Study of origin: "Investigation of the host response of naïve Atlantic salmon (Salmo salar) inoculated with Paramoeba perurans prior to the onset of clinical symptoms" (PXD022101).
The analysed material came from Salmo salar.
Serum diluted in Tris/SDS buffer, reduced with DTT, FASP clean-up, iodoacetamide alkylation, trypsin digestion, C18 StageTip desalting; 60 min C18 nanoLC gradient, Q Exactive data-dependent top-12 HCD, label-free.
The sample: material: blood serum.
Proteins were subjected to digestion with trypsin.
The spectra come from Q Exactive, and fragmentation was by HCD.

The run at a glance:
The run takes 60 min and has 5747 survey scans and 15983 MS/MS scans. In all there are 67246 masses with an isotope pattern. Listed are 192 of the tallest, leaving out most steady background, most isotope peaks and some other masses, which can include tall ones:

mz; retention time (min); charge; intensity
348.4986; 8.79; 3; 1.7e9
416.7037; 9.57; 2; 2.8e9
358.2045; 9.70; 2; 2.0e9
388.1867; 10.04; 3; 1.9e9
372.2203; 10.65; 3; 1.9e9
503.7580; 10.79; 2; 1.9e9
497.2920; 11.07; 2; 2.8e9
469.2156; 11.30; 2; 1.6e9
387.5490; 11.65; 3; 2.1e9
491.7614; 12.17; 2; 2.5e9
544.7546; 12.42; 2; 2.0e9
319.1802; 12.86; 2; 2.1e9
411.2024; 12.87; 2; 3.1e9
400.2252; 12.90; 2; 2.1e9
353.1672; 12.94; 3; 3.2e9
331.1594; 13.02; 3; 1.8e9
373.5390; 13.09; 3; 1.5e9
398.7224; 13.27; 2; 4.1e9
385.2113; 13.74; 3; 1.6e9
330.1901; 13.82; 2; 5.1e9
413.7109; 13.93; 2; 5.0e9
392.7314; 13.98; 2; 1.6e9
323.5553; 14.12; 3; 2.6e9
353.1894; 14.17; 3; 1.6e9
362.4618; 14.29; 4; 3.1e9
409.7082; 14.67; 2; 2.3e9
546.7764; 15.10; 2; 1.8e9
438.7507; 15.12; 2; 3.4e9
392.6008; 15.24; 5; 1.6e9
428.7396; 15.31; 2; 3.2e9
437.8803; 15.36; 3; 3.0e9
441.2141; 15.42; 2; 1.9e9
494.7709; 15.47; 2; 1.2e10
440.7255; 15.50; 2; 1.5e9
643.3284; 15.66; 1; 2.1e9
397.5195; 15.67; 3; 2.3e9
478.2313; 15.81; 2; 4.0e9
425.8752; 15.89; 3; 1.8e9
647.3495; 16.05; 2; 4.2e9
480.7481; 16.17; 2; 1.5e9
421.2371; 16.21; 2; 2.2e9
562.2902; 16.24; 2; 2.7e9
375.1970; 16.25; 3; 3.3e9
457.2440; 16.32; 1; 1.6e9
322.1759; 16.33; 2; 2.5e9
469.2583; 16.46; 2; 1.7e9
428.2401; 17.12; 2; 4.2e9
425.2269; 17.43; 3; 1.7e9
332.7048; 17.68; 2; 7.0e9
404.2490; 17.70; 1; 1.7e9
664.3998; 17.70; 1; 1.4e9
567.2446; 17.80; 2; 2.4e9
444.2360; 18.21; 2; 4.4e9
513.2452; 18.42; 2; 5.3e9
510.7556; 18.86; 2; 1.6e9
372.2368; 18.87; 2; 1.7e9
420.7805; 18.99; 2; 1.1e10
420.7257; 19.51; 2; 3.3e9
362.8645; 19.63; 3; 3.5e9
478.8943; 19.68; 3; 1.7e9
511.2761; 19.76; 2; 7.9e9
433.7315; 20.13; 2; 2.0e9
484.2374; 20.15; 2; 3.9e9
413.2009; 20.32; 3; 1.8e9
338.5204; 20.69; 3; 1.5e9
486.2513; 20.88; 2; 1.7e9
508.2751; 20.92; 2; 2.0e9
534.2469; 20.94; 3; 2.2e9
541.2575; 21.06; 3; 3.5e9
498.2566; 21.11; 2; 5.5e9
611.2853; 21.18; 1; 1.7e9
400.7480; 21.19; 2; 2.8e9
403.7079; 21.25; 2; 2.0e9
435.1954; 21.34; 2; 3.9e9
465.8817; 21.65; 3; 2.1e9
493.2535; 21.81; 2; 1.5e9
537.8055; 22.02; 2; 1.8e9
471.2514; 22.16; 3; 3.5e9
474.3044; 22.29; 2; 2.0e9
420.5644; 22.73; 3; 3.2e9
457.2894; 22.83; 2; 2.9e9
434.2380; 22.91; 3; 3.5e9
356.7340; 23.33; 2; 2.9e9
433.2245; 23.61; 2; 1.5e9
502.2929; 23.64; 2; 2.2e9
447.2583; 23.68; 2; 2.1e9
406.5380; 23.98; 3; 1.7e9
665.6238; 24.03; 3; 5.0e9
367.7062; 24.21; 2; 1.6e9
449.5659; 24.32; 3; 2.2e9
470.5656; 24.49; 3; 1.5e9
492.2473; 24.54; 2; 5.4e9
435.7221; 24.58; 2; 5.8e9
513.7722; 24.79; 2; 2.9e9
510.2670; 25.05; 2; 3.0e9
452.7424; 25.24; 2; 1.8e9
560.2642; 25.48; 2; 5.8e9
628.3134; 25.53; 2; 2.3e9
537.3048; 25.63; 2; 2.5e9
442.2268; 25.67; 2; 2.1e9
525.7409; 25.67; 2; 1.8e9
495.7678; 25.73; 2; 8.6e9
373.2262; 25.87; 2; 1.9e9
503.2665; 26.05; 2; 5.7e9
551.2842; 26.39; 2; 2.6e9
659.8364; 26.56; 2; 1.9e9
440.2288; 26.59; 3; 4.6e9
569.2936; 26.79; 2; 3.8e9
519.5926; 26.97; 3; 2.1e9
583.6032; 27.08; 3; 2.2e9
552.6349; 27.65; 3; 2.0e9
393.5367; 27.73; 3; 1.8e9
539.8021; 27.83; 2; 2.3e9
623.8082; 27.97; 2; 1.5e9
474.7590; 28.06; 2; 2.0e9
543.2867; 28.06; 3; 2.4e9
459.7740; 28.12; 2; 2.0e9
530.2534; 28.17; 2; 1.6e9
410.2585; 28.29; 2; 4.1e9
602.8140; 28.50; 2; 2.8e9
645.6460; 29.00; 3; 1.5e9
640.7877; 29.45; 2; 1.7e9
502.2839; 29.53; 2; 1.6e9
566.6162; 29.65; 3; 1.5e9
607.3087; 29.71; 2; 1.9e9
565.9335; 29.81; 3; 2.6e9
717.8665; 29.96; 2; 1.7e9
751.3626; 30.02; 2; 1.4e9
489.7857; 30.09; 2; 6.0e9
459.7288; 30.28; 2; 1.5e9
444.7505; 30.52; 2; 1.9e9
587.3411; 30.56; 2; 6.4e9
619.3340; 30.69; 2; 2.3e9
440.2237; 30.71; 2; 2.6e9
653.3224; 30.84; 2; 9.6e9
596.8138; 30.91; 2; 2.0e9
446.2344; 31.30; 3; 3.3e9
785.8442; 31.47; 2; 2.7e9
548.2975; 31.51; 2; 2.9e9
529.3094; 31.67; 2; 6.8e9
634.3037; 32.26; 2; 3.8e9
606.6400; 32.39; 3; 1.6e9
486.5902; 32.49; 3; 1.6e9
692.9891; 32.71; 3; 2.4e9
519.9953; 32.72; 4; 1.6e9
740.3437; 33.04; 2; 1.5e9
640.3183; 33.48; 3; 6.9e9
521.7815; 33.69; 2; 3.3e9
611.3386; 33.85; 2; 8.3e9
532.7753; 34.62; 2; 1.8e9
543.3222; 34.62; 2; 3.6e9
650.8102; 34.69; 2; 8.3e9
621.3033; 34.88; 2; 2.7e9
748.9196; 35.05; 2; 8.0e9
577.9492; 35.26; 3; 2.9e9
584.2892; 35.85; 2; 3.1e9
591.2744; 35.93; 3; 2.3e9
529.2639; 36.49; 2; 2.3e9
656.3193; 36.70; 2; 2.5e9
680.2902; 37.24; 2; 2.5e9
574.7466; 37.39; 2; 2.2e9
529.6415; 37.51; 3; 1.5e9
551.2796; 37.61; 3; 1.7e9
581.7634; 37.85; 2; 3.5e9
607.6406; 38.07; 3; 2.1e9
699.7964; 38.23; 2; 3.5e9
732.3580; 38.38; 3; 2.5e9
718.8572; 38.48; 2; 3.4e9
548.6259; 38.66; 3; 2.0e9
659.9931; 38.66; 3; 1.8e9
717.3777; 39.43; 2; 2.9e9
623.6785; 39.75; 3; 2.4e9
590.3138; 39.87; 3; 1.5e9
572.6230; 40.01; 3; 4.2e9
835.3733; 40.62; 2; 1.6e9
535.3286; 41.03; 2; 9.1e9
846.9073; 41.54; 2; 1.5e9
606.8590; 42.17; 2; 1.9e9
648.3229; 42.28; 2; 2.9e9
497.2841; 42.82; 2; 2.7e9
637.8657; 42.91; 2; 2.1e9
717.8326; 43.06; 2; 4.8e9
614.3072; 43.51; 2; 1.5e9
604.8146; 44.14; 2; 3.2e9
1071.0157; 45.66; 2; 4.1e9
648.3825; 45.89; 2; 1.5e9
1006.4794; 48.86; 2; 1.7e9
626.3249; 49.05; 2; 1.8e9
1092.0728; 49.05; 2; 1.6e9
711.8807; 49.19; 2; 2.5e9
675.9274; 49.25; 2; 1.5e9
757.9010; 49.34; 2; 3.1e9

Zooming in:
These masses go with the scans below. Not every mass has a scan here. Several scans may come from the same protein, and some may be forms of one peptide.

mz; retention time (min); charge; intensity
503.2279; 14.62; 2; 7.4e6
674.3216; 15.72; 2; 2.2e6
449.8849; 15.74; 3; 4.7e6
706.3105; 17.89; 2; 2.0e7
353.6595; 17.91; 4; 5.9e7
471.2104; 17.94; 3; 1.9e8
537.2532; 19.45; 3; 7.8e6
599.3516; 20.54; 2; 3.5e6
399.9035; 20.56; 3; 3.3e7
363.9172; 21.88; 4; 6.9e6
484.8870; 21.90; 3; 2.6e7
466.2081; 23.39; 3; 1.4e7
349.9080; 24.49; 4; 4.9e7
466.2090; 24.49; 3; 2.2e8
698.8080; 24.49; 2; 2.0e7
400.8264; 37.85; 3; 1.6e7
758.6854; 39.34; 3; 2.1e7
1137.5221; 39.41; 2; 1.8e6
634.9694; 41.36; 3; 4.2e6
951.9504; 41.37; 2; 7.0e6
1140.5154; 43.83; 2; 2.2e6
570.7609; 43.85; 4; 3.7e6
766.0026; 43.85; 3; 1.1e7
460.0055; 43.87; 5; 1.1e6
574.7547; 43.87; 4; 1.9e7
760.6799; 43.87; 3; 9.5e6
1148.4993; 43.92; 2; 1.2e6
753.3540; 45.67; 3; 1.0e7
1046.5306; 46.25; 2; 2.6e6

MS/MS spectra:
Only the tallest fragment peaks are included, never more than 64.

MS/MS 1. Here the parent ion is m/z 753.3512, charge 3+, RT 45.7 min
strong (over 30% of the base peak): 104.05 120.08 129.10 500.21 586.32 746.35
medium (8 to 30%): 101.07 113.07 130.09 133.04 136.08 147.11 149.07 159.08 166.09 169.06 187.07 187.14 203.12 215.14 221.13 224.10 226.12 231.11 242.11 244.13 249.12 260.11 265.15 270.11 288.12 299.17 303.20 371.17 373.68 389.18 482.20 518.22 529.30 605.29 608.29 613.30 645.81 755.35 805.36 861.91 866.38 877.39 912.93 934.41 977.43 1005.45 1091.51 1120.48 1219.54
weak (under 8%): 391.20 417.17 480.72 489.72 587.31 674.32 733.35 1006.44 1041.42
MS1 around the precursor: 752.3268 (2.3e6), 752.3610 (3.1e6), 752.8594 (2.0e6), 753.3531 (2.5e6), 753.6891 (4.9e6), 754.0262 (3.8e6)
Peak annotations: {"y_1": 147.11, "y_3": 303.20, "y_5": 529.30, "y_5^2+": 265.15, "y_6": 586.32, "y_7": 746.35, "y_7^2+": 373.68, "y_8": 877.39, "y_9": 934.41, "y_10": 1005.45, "y_11": 1120.48, "y_12": 1219.54, "y_13^2+": 674.32, "y_15^2+": 805.36, "y_16^2+": 861.91, "b_2": 187.07, "b_3": 288.12, "y_1-H2O": 129.10, "y_1-NH3": 130.09, "b_2-H2O": 169.06, "b_3-H2O": 270.11, "b_4-H2O": 417.17, "b_5-H2O": 518.22, "a_2": 159.08, "int. TL-CO": 187.14, "int. TL": 215.14, "int. TF-CO": 221.13, "int. TF-H2O": 231.11, "int. DK": 244.13, "int. TF": 249.12, "int. AGM": 260.11, "int. FDK": 391.20, "imm. M": 104.05, "imm. F": 120.08, "imm. C(cam)": 133.04}
Best match: EGTFTLFDKVDAGMC[+57.0215]GPEGVK
Posterior probability: 0.99

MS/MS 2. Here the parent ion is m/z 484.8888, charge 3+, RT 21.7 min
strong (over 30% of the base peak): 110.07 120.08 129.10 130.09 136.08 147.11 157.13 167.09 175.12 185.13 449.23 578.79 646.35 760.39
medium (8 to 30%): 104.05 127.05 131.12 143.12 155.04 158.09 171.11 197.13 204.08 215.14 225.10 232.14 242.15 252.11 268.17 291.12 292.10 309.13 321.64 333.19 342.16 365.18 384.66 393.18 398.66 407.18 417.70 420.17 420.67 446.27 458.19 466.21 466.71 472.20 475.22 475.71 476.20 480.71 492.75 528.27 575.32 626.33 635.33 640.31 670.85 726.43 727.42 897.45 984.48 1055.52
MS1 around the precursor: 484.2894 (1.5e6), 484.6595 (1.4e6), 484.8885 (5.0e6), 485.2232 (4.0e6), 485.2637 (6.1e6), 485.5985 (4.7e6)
Peak annotations: {"y_1": 147.11, "y_3": 365.18, "y_5": 640.31, "y_6^2+": 417.70, "b_3": 309.13, "b_4": 472.20, "b_6^2+": 407.18, "b_7^2+": 480.71, "y_1-H2O": 129.10, "y_1-NH3": 130.09, "b_2-NH3": 155.04, "b_3-H2O": 291.12, "b_3-NH3": 292.10, "b_6-NH3^2+": 398.66, "imm. M": 104.05, "imm. H": 110.07, "imm. F": 120.08, "imm. Y": 136.08}
Best match: GNHYFH[+57.0215]FQSMK
Posterior probability: 0.90

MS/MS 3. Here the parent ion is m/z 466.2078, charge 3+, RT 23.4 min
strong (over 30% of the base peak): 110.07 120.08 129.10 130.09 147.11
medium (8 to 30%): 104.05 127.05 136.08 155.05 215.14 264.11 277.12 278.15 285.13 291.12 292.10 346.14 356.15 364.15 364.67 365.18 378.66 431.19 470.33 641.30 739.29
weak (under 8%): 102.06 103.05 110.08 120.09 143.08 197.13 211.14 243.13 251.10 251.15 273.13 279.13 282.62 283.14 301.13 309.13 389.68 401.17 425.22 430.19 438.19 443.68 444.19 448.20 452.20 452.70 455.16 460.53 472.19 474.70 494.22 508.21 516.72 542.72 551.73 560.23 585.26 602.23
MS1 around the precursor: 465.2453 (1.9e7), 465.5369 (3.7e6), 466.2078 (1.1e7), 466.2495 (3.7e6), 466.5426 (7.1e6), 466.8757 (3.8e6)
Relative to scan 2, this peptide measures about 56.04 Da lighter. Recurring here: that scan's b_3, b_4, y_1 and y_3. Moved by the same mass, divided by the ion's charge: that scan's y_6^2+ to 389.68.
Peak annotations: {"y_1": 147.11, "y_2": 278.15, "y_3": 365.18, "y_4": 494.22, "y_5": 641.30, "y_6^2+": 389.68, "b_3": 309.13, "b_4": 472.19, "b_6^2+": 378.66, "b_7^2+": 452.20, "b_8^2+": 516.72, "b_9^2+": 560.23, "y_1-H2O": 129.10, "y_1-NH3": 130.09, "b_2-NH3": 155.05, "b_3-H2O": 291.12, "b_3-NH3": 292.10, "b_4-NH3": 455.16, "b_5-NH3": 602.23, "b_5-H2O^2+": 301.13, "b_6-NH3": 739.29, "b_7-NH3^2+": 443.68, "b_8-NH3^2+": 508.21, "b_9-NH3^2+": 551.73, "parent-NH3^3+": 460.53, "int. FQ[+0.9840]": 277.12, "int. FH": 285.13, "int. FQ[+0.9840]S-H2O": 346.14, "int. FQ[+0.9840]S": 364.15, "int. HYF": 448.20, "int. HYFH": 585.26, "imm. M": 104.05, "imm. H": 110.07, "imm. F": 120.08, "imm. Y": 136.08}
Best match: GNHYFHFQ[+0.9840]SMK
Posterior probability: 0.99

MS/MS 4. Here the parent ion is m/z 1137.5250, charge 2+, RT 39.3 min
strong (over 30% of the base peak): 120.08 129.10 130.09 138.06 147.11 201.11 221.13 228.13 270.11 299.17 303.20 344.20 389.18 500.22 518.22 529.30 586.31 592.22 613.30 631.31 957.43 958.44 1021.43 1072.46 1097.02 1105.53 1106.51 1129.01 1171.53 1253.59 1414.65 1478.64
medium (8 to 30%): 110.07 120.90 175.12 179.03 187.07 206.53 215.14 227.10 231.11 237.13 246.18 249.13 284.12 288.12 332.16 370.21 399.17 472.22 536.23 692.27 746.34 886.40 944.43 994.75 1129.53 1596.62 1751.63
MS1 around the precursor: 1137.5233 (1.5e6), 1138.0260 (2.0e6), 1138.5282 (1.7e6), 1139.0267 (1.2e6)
Compared with scan 1, this peptide measures about 16.00 Da heavier. Recurring here: scan 1's b_2, b_3, y_1, y_3, y_5, y_6 and y_7. Shifted by that mass: scan 1's y_10 to 1021.43.
Peak annotations: {"y_1": 147.11, "y_2": 246.18, "y_3": 303.20, "y_5": 529.30, "y_6": 586.31, "y_7": 746.34, "y_10": 1021.43, "y_14": 1478.64, "b_2": 187.07, "b_3": 288.12, "b_5": 536.23, "b_11": 1253.59, "y_1-H2O": 129.10, "y_1-NH3": 130.09, "y_11-CH4SO": 1072.46, "y_12-CH4SO": 1171.53, "y_14-CH4SO": 1414.65, "b_3-H2O": 270.11, "b_5-H2O": 518.22, "b_6-H2O": 631.31, "parent-NH3^2+": 1129.01, "int. GPE": 284.12, "imm. F": 120.08}
Best match: EGTFTLFDKVDAGM[+15.9949]C[+57.0215]GPEGVK
Posterior probability: 0.99

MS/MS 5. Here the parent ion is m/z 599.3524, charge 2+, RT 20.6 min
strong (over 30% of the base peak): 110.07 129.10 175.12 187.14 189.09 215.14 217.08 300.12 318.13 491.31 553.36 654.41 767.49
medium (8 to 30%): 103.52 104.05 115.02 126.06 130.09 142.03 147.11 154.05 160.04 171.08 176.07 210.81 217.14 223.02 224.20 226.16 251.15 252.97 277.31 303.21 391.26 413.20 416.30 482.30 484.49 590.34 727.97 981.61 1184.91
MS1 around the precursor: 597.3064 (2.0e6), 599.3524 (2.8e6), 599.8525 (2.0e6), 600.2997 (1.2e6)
Peak annotations: {"y_1": 175.12, "y_2": 303.21, "y_3": 416.30, "y_4": 553.36, "y_5": 654.41, "y_6": 767.49, "y_8^2+": 491.31, "b_2": 217.08, "b_3": 318.13, "y_8-H2O^2+": 482.30, "b_3-H2O": 300.12, "b_4-H2O": 413.20, "a_2": 189.09, "parent-H2O^2+": 590.34, "int. TL-CO": 187.14, "int. TL": 215.14, "int. HL": 251.15, "imm. H": 110.07}
Best match: SETLLTHLKR
Posterior probability: 0.99

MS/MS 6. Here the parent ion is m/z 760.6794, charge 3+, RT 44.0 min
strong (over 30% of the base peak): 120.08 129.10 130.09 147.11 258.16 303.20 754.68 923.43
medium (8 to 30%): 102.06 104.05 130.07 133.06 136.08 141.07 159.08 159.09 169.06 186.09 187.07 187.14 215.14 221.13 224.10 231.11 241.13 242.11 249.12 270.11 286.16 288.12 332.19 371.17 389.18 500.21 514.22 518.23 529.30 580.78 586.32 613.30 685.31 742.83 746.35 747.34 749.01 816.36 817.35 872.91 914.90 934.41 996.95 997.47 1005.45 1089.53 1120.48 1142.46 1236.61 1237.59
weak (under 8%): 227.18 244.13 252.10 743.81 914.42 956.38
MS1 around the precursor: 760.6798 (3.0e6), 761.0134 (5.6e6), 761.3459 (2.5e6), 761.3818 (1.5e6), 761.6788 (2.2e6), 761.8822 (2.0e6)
Against scan 1, the neutral mass is about 21.98 Da heavier. The peaks in common include that scan's b_3, y_1, y_3, y_5, y_6, y_7, y_9 and y_10. Shifted by that mass, divided by the ion's charge: scan 1's y_11 to 1142.46, y_13^2+ to 685.31, y_15^2+ to 816.36, y_16^2+ to 872.91.
Peak annotations: {"y_1": 147.11, "y_3": 303.20, "y_5": 529.30, "y_6": 586.32, "y_7": 746.35, "y_9": 934.41, "y_10": 1005.45, "y_11": 1142.46, "y_13^2+": 685.31, "y_14^2+": 742.83, "y_15^2+": 816.36, "y_16^2+": 872.91, "y_17^2+": 923.43, "y_18^2+": 996.95, "b_2": 187.07, "b_3": 288.12, "y_1-H2O": 129.10, "y_1-NH3": 130.09, "y_17-H2O^2+": 914.42, "y_17-NH3^2+": 914.90, "b_2-H2O": 169.06, "b_3-H2O": 270.11, "b_5-H2O": 518.23, "a_1": 102.06, "a_2": 159.08, "parent-H2O^3+": 754.68, "int. TL-CO": 187.14, "int. TL": 215.14, "int. TF-CO": 221.13, "int. TF-H2O": 231.11, "int. DK": 244.13, "int. TF": 249.12, "imm. M": 104.05, "imm. F": 120.08}
Best match: EGTFTLFDKVDAGMC[+57.0215]GPEGVK with a sodium ion in place of a proton (+21.982 Da) (unlocalised)
Posterior probability: 0.90

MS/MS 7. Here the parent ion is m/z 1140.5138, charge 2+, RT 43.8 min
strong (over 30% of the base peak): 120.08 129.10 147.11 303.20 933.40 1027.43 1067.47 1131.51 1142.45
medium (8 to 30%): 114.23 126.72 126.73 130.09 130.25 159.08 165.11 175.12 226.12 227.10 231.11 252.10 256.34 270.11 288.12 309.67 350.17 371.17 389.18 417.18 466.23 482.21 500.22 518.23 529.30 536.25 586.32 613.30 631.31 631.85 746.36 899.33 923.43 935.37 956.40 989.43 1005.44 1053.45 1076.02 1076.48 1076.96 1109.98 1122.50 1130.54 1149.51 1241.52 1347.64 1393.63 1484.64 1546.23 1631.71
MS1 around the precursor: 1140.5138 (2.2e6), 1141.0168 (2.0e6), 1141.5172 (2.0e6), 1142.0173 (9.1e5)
The same neutral mass as scan 6, at another charge and at about the same time. Shared peaks include scan 6's y_1, y_3, y_5, y_6, y_7, y_10, y_11 and y_17^2+.
Peak annotations: {"y_1": 147.11, "y_3": 303.20, "y_5": 529.30, "y_6": 586.32, "y_7": 746.36, "y_10": 1005.44, "y_11": 1142.45, "y_12": 1241.52, "y_14": 1484.64, "y_15": 1631.71, "y_17^2+": 923.43, "y_20^2+": 1076.02, "b_3": 288.12, "b_18^2+": 989.43, "b_20^2+": 1067.47, "y_1-H2O": 129.10, "y_1-NH3": 130.09, "b_3-H2O": 270.11, "b_4-H2O": 417.18, "b_5-H2O": 518.23, "b_6-H2O": 631.31, "a_2": 159.08, "parent-H2O^2+": 1131.51, "int. PE": 227.10, "int. TFT": 350.17, "imm. F": 120.08}
Best match: EGTFTLFDKVDAGMC[+57.0215]GPEGVK plus a sodium ion in place of a proton (+21.982 Da), site not determined
Posterior probability: 0.90

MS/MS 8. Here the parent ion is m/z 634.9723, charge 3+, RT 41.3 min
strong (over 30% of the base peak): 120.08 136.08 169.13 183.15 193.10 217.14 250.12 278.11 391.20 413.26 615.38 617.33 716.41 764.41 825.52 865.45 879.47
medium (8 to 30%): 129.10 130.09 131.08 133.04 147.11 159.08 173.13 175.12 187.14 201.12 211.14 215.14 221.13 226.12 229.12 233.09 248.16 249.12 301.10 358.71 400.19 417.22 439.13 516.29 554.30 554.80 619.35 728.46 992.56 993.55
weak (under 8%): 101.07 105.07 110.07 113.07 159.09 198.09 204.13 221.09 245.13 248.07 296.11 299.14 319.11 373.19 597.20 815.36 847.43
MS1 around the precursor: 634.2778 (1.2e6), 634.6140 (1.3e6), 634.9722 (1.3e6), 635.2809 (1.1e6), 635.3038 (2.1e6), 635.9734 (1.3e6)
Peak annotations: {"y_1": 175.12, "y_3": 417.22, "y_4": 516.29, "y_5": 617.33, "y_6": 764.41, "y_7": 865.45, "b_2": 159.08, "b_3": 319.11, "b_5": 597.20, "y_3-NH3": 400.19, "y_7-H2O": 847.43, "b_3-H2O": 301.10, "a_2": 131.08, "int. C[+57.0215]YD": 439.13, "imm. Q": 101.07, "imm. F": 120.08, "imm. C(cam)": 133.04, "imm. Y": 136.08}
Best match: ASC[+57.0215]YDLNTLTFTVNQR
Posterior probability: 0.99
Probable second peptide in the scan: NYIYPPIFSR, 2+, precursor 635.33. Ions: b_2 278.11, b_3 391.20, y_5 619.35, y_6 716.41, y_7 879.47, y_8 992.56

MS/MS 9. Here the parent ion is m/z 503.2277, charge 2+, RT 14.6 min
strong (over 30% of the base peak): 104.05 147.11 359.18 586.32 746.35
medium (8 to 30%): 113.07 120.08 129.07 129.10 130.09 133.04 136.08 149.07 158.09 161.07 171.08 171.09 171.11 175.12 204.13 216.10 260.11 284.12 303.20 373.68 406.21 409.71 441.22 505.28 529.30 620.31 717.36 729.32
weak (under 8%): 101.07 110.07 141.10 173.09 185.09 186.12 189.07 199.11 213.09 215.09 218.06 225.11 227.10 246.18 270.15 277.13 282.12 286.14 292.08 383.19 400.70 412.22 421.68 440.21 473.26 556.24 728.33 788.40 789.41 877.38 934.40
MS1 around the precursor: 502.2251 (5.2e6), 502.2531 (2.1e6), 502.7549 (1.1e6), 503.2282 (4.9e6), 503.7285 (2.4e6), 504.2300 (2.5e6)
Relative to scan 1, this peptide measures about 1252.59 Da lighter. Recurring here: scan 1's y_1, y_3, y_5, y_6, y_7, y_7^2+, y_8 and y_9.
Peak annotations: {"y_1": 147.11, "y_2": 246.18, "y_3": 303.20, "y_5": 529.30, "y_6": 586.32, "y_7": 746.35, "y_7^2+": 373.68, "y_8": 877.38, "y_9": 934.40, "b_2": 129.07, "b_3": 260.11, "y_1-H2O": 129.10, "y_1-NH3": 130.09, "y_7-H2O": 728.33, "y_7-NH3": 729.32, "a_2": 101.07, "int. GM-CO": 161.07, "int. GM": 189.07, "int. PE-CO": 199.11, "int. C[+57.0215]G": 218.06, "int. PE": 227.10, "int. GPE": 284.12, "int. EGV": 286.14, "int. MC[+57.0215]": 292.08, "int. PEGV": 383.19, "imm. M": 104.05, "imm. C(cam)": 133.04}
Best match: AGMC[+57.0215]GPEGVK
Posterior probability: 0.99

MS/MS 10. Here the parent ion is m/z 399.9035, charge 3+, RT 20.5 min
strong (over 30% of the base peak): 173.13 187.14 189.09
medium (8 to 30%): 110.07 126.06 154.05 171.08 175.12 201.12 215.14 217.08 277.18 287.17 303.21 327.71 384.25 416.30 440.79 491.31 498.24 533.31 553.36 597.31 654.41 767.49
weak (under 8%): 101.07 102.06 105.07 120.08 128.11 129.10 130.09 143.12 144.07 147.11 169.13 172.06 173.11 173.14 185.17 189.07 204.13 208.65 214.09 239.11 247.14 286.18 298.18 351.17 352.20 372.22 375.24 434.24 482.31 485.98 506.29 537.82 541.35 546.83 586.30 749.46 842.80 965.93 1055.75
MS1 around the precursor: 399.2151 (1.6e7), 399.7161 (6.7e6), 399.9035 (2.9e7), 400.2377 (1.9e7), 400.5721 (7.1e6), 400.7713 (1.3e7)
Same neutral mass as scan 5, at another charge and at about the same time. Shared peaks include scan 5's b_2, y_1, y_2, y_3, y_4, y_5, y_6 and y_8^2+.
Peak annotations: {"y_1": 175.12, "y_2": 303.21, "y_3": 416.30, "y_3^2+": 208.65, "y_4": 553.36, "y_4^2+": 277.18, "y_5": 654.41, "y_5^2+": 327.71, "y_6": 767.49, "y_6^2+": 384.25, "y_7^2+": 440.79, "y_8^2+": 491.31, "b_2": 217.08, "y_2-NH3": 286.18, "y_6-H2O^2+": 375.24, "y_8-H2O^2+": 482.31, "y_9-H2O^2+": 546.83, "a_2": 189.09, "int. LTH": 352.20, "imm. E": 102.06, "imm. H": 110.07}
Best match: SETLLTHLKR
Posterior probability: 0.99

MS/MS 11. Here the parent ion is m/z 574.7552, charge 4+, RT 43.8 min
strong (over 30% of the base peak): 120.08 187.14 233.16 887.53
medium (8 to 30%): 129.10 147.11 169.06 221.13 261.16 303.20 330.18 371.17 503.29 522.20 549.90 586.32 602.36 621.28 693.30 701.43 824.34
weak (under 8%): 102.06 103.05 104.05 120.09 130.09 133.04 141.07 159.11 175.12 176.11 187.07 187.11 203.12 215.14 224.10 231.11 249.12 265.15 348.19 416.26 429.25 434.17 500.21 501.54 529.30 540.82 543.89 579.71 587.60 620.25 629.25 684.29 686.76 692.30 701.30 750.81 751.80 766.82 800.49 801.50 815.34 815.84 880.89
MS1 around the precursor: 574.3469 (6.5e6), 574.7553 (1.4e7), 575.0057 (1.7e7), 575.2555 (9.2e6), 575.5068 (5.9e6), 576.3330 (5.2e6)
Compared with scan 1, this peptide measures about 37.96 Da heavier. Shared peaks include that scan's b_2, y_1, y_3, y_5, y_5^2+ and y_6. Shifted by that mass, divided by the ion's charge: scan 1's y_13^2+ to 693.30, y_15^2+ to 824.34, y_16^2+ to 880.89.
Peak annotations: {"y_1": 147.11, "y_3": 303.20, "y_5": 529.30, "y_5^2+": 265.15, "y_6": 586.32, "y_11^2+": 579.71, "y_12^2+": 629.25, "y_13^2+": 693.30, "y_14^2+": 750.81, "y_15^2+": 824.34, "y_15^3+": 549.90, "y_16^2+": 880.89, "y_16^3+": 587.60, "y_17^3+": 621.28, "b_2": 187.07, "y_1-H2O": 129.10, "y_1-NH3": 130.09, "y_12-H2O^2+": 620.25, "y_13-H2O^2+": 684.29, "y_15-H2O^2+": 815.34, "y_15-NH3^2+": 815.84, "b_2-H2O": 169.06, "b_13-H2O^2+": 701.30, "b_14-H2O^2+": 766.82, "a_1": 102.06, "int. TL-CO": 187.14, "int. TL": 215.14, "int. TF-CO": 221.13, "int. TF-H2O": 231.11, "int. LF-CO": 233.16, "int. TF": 249.12, "int. LF": 261.16, "imm. M": 104.05, "imm. F": 120.08, "imm. C(cam)": 133.04}
Best match: EGTFTLFDKVDAGMC[+57.0215]GPEGVK with a potassium ion in place of a proton (+37.956 Da) (unlocalised)
Posterior probability: 0.90

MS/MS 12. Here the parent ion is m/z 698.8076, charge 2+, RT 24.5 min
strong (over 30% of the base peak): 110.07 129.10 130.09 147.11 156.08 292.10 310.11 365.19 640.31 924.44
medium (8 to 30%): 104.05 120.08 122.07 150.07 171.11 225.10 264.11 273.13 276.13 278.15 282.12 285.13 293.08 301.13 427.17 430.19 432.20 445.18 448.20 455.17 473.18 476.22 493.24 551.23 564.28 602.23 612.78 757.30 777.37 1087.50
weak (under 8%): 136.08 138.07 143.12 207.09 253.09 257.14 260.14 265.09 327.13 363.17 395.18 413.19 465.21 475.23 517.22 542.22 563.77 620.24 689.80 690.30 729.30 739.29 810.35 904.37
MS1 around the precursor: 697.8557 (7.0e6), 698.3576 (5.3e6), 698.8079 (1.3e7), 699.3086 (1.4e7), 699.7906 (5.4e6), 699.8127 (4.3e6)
The same neutral mass as scan 3, in a different charge state. A modification may sit on another residue here, which would move the fragments between the two sites. Recurring here: scan 3's y_1, y_2 and y_3.
Peak annotations: {"y_1": 147.11, "y_2": 278.15, "y_3": 365.19, "y_4": 493.24, "y_5": 640.31, "y_6": 777.37, "y_7": 924.44, "y_8": 1087.50, "y_9^2+": 612.78, "b_3": 310.11, "b_4": 473.18, "b_5": 620.24, "b_6": 757.30, "b_7": 904.37, "y_1-H2O": 129.10, "y_1-NH3": 130.09, "y_2-H2O": 260.14, "y_4-H2O": 475.23, "y_4-NH3": 476.22, "b_3-H2O": 292.10, "b_3-NH3": 293.08, "b_4-H2O": 455.17, "b_5-H2O": 602.23, "b_6-H2O": 739.29, "b_9-H2O^2+": 551.23, "a_3": 282.12, "a_4": 445.18, "parent-H2O^2+": 689.80, "int. N[+0.9840]H-CO": 225.10, "int. N[+0.9840]H": 253.09, "int. FH-CO": 257.14, "int. HY-CO": 273.13, "int. FQ": 276.13, "int. FH": 285.13, "int. HY": 301.13, "int. FQS": 363.17, "int. HFQ": 413.19, "int. FHF": 432.20, "int. HYF": 448.20, "imm. M": 104.05, "imm. H": 110.07, "imm. F": 120.08, "imm. Y": 136.08, "parent-H2O^2+ 13C": 690.30}
Best match: GN[+0.9840]HYFHFQSMK
Posterior probability: 0.98

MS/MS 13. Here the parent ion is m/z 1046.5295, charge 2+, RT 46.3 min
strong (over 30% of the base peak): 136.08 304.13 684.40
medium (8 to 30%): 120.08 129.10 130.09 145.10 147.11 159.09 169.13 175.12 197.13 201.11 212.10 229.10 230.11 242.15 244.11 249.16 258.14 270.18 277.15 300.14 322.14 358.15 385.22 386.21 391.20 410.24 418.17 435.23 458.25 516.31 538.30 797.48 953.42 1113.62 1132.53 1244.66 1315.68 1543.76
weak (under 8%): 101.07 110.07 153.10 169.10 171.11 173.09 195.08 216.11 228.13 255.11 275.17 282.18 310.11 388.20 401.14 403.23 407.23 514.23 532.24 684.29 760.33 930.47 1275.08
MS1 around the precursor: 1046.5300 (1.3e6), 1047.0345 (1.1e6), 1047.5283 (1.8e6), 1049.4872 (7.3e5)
Peak annotations: {"y_1": 147.11, "y_2": 275.17, "y_3": 403.23, "y_4": 516.31, "y_6": 684.40, "y_7": 797.48, "y_10": 1113.62, "y_11": 1244.66, "y_12": 1315.68, "b_3": 322.14, "b_4": 435.23, "y_1-H2O": 129.10, "y_1-NH3": 130.09, "y_2-NH3": 258.14, "y_3-H2O": 385.22, "y_3-NH3": 386.21, "b_3-H2O": 304.13, "b_5-NH3": 532.24, "b_7-NH3": 760.33, "a_4": 407.23, "int. PA": 169.10, "int. PM-CO": 201.11, "int. NP": 212.10, "int. LN": 228.13, "int. PM": 229.10, "int. QT": 230.11, "int. LQ": 242.15, "int. YL-CO": 249.16, "int. YL": 277.15, "int. LPA": 282.18, "int. PMA": 300.14, "int. YLN": 391.20, "int. PALQ": 410.24, "imm. Q": 101.07, "imm. Y": 136.08}
Best match: GTYLNPMAMSQTLPALQQK
Posterior probability: 0.99

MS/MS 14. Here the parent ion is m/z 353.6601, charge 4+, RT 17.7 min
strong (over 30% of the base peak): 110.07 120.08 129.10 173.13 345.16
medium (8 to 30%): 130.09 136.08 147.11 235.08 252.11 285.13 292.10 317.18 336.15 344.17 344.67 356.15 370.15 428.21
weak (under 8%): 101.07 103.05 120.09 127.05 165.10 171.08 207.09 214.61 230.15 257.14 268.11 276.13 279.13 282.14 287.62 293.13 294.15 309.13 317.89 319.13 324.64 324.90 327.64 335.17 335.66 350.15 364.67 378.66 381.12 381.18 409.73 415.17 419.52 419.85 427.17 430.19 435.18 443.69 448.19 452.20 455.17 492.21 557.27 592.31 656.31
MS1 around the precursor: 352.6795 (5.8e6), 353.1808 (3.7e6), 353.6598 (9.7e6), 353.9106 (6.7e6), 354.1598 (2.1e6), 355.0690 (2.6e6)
Against scan 3, this peptide measures about 15.01 Da heavier. The peaks in common include scan 3's b_3, b_6^2+, b_7^2+ and y_1. Shifted by that mass: that scan's y_5 to 656.31.
Peak annotations: {"y_1": 147.11, "y_2": 294.15, "y_3": 381.18, "y_5": 656.31, "b_3": 309.13, "b_6^2+": 378.66, "b_7^2+": 452.20, "y_1-H2O": 129.10, "y_1-NH3": 130.09, "y_2-CH4SO": 230.15, "y_3-CH4SO": 317.18, "y_4-NH3": 492.21, "y_5-CH4SO": 592.31, "b_3-NH3": 292.10, "b_4-NH3": 455.17, "b_6-NH3^2+": 370.15, "b_7-NH3^2+": 443.69, "int. NH": 252.11, "int. FH-CO": 257.14, "int. FQ": 276.13, "int. FH": 285.13, "int. NHY": 415.17, "int. HYF": 448.19, "imm. Q": 101.07, "imm. H": 110.07, "imm. F": 120.08, "imm. Y": 136.08}
Best match: GNHYFHFQSM[+15.9949]K
Posterior probability: 0.99

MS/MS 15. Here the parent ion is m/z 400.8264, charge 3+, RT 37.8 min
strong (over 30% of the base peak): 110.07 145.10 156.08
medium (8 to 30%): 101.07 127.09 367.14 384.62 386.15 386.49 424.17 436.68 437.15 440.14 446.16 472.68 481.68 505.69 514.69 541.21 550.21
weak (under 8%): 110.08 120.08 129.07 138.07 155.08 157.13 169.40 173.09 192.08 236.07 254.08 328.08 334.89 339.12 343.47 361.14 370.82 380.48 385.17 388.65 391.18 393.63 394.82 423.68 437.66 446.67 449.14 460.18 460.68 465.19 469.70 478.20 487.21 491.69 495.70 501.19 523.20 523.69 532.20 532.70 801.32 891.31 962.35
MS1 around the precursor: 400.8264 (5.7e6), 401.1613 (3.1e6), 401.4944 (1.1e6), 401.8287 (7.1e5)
Peak annotations: nothing assigned
Best match: not identified

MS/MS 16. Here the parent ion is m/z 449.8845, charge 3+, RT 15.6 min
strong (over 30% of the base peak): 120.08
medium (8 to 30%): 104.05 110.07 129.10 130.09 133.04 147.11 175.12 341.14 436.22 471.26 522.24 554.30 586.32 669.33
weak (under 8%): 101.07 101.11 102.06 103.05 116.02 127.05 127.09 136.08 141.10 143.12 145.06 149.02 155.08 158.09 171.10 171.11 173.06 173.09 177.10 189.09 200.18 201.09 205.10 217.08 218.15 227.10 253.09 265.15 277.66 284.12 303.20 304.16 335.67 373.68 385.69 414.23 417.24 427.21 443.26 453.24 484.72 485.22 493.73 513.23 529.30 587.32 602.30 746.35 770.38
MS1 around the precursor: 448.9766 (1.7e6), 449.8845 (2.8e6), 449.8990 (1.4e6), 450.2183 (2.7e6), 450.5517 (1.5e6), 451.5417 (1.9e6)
Relative to scan 9, the neutral mass is about 342.19 Da heavier. Recurring here: scan 9's y_1, y_3, y_5, y_6, y_7 and y_7^2+. Moved by the same mass: scan 9's b_2 to 471.26 (b_5 here), b_3 to 602.30 (b_6 here).
Peak annotations: {"y_1": 147.11, "y_3": 303.20, "y_5": 529.30, "y_5^2+": 265.15, "y_6": 586.32, "y_7": 746.35, "y_7^2+": 373.68, "b_4": 414.23, "b_5": 471.26, "b_6": 602.30, "y_1-H2O": 129.10, "y_1-NH3": 130.09, "b_5-H2O": 453.24, "a_1": 101.11, "a_2": 200.18, "a_5": 443.26, "int. GPE": 284.12, "int. GPEG": 341.14, "imm. E": 102.06, "imm. M": 104.05, "imm. C(cam)": 133.04}
Best match: KVDAGMC[+57.0215]GPEGVK
Posterior probability: 0.99

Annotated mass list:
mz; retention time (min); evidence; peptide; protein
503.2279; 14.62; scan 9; AGMC[+57.0215]GPEGVK; hpxa
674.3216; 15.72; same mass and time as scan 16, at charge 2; KVDAGMC[+57.0215]GPEGVK; hpxa
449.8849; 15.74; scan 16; KVDAGMC[+57.0215]GPEGVK; hpxa
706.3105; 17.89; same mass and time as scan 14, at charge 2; GNHYFHFQSM[+15.9949]K; hpxa
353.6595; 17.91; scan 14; GNHYFHFQSM[+15.9949]K; hpxa
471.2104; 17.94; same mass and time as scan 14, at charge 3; GNHYFHFQSM[+15.9949]K; hpxa
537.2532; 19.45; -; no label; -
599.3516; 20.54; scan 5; SETLLTHLKR; TCO2
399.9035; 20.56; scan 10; SETLLTHLKR; TCO2
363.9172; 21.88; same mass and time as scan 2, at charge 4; GNHYFH[+57.0215]FQSMK; hpxa
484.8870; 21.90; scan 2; GNHYFH[+57.0215]FQSMK; hpxa
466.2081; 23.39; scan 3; GNHYFHFQ[+0.9840]SMK; hpxa
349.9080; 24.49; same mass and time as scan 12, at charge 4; GN[+0.9840]HYFHFQSMK; hpxa
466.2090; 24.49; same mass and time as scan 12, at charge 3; GN[+0.9840]HYFHFQSMK; hpxa
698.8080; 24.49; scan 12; GN[+0.9840]HYFHFQSMK; hpxa
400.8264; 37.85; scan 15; no label; -
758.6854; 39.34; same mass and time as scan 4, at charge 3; EGTFTLFDKVDAGM[+15.9949]C[+57.0215]GPEGVK; hpxa
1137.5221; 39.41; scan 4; EGTFTLFDKVDAGM[+15.9949]C[+57.0215]GPEGVK; hpxa
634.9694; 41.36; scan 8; ASC[+57.0215]YDLNTLTFTVNQR; TCO2
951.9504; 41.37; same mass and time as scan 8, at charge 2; ASC[+57.0215]YDLNTLTFTVNQR; TCO2
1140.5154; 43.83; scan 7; EGTFTLFDKVDAGMC[+57.0215]GPEGVK plus a sodium ion in place of a proton (+21.982 Da), site not determined; hpxa
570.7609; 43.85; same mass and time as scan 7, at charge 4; EGTFTLFDKVDAGMC[+57.0215]GPEGVK with a sodium ion in place of a proton (+21.982 Da) (unlocalised); hpxa
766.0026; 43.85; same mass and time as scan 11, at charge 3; EGTFTLFDKVDAGMC[+57.0215]GPEGVK, carrying a potassium ion in place of a proton (+37.956 Da) at an undetermined site; hpxa
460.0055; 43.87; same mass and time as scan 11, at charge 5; EGTFTLFDKVDAGMC[+57.0215]GPEGVK + a potassium ion in place of a proton (+37.956 Da) (site open); hpxa
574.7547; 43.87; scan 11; EGTFTLFDKVDAGMC[+57.0215]GPEGVK and a potassium ion in place of a proton (+37.956 Da), position not fixed by the fragments; hpxa
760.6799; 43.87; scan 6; EGTFTLFDKVDAGMC[+57.0215]GPEGVK, carrying a sodium ion in place of a proton (+21.982 Da) at an undetermined site; hpxa
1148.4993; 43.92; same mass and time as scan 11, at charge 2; EGTFTLFDKVDAGMC[+57.0215]GPEGVK plus a potassium ion in place of a proton (+37.956 Da), site not determined; hpxa
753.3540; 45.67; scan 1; EGTFTLFDKVDAGMC[+57.0215]GPEGVK; hpxa
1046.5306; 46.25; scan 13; GTYLNPMAMSQTLPALQQK; TCO2

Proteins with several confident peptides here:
- Scans 1, 2, 3, 4, 6, 7, 9, 11, 12, 14 and 16: 4 peptides of Hemopexin (hpxa, A0A1S3PQV6). These scans cover residues 391-411 and 415-425 of its 448 residues.
- Scans 5, 8, 10 and 13: 3 peptides of Transcobalamin-2 (TCO2, C0H8M3). These scans cover residues 105-130 and 274-292 of its 426 residues.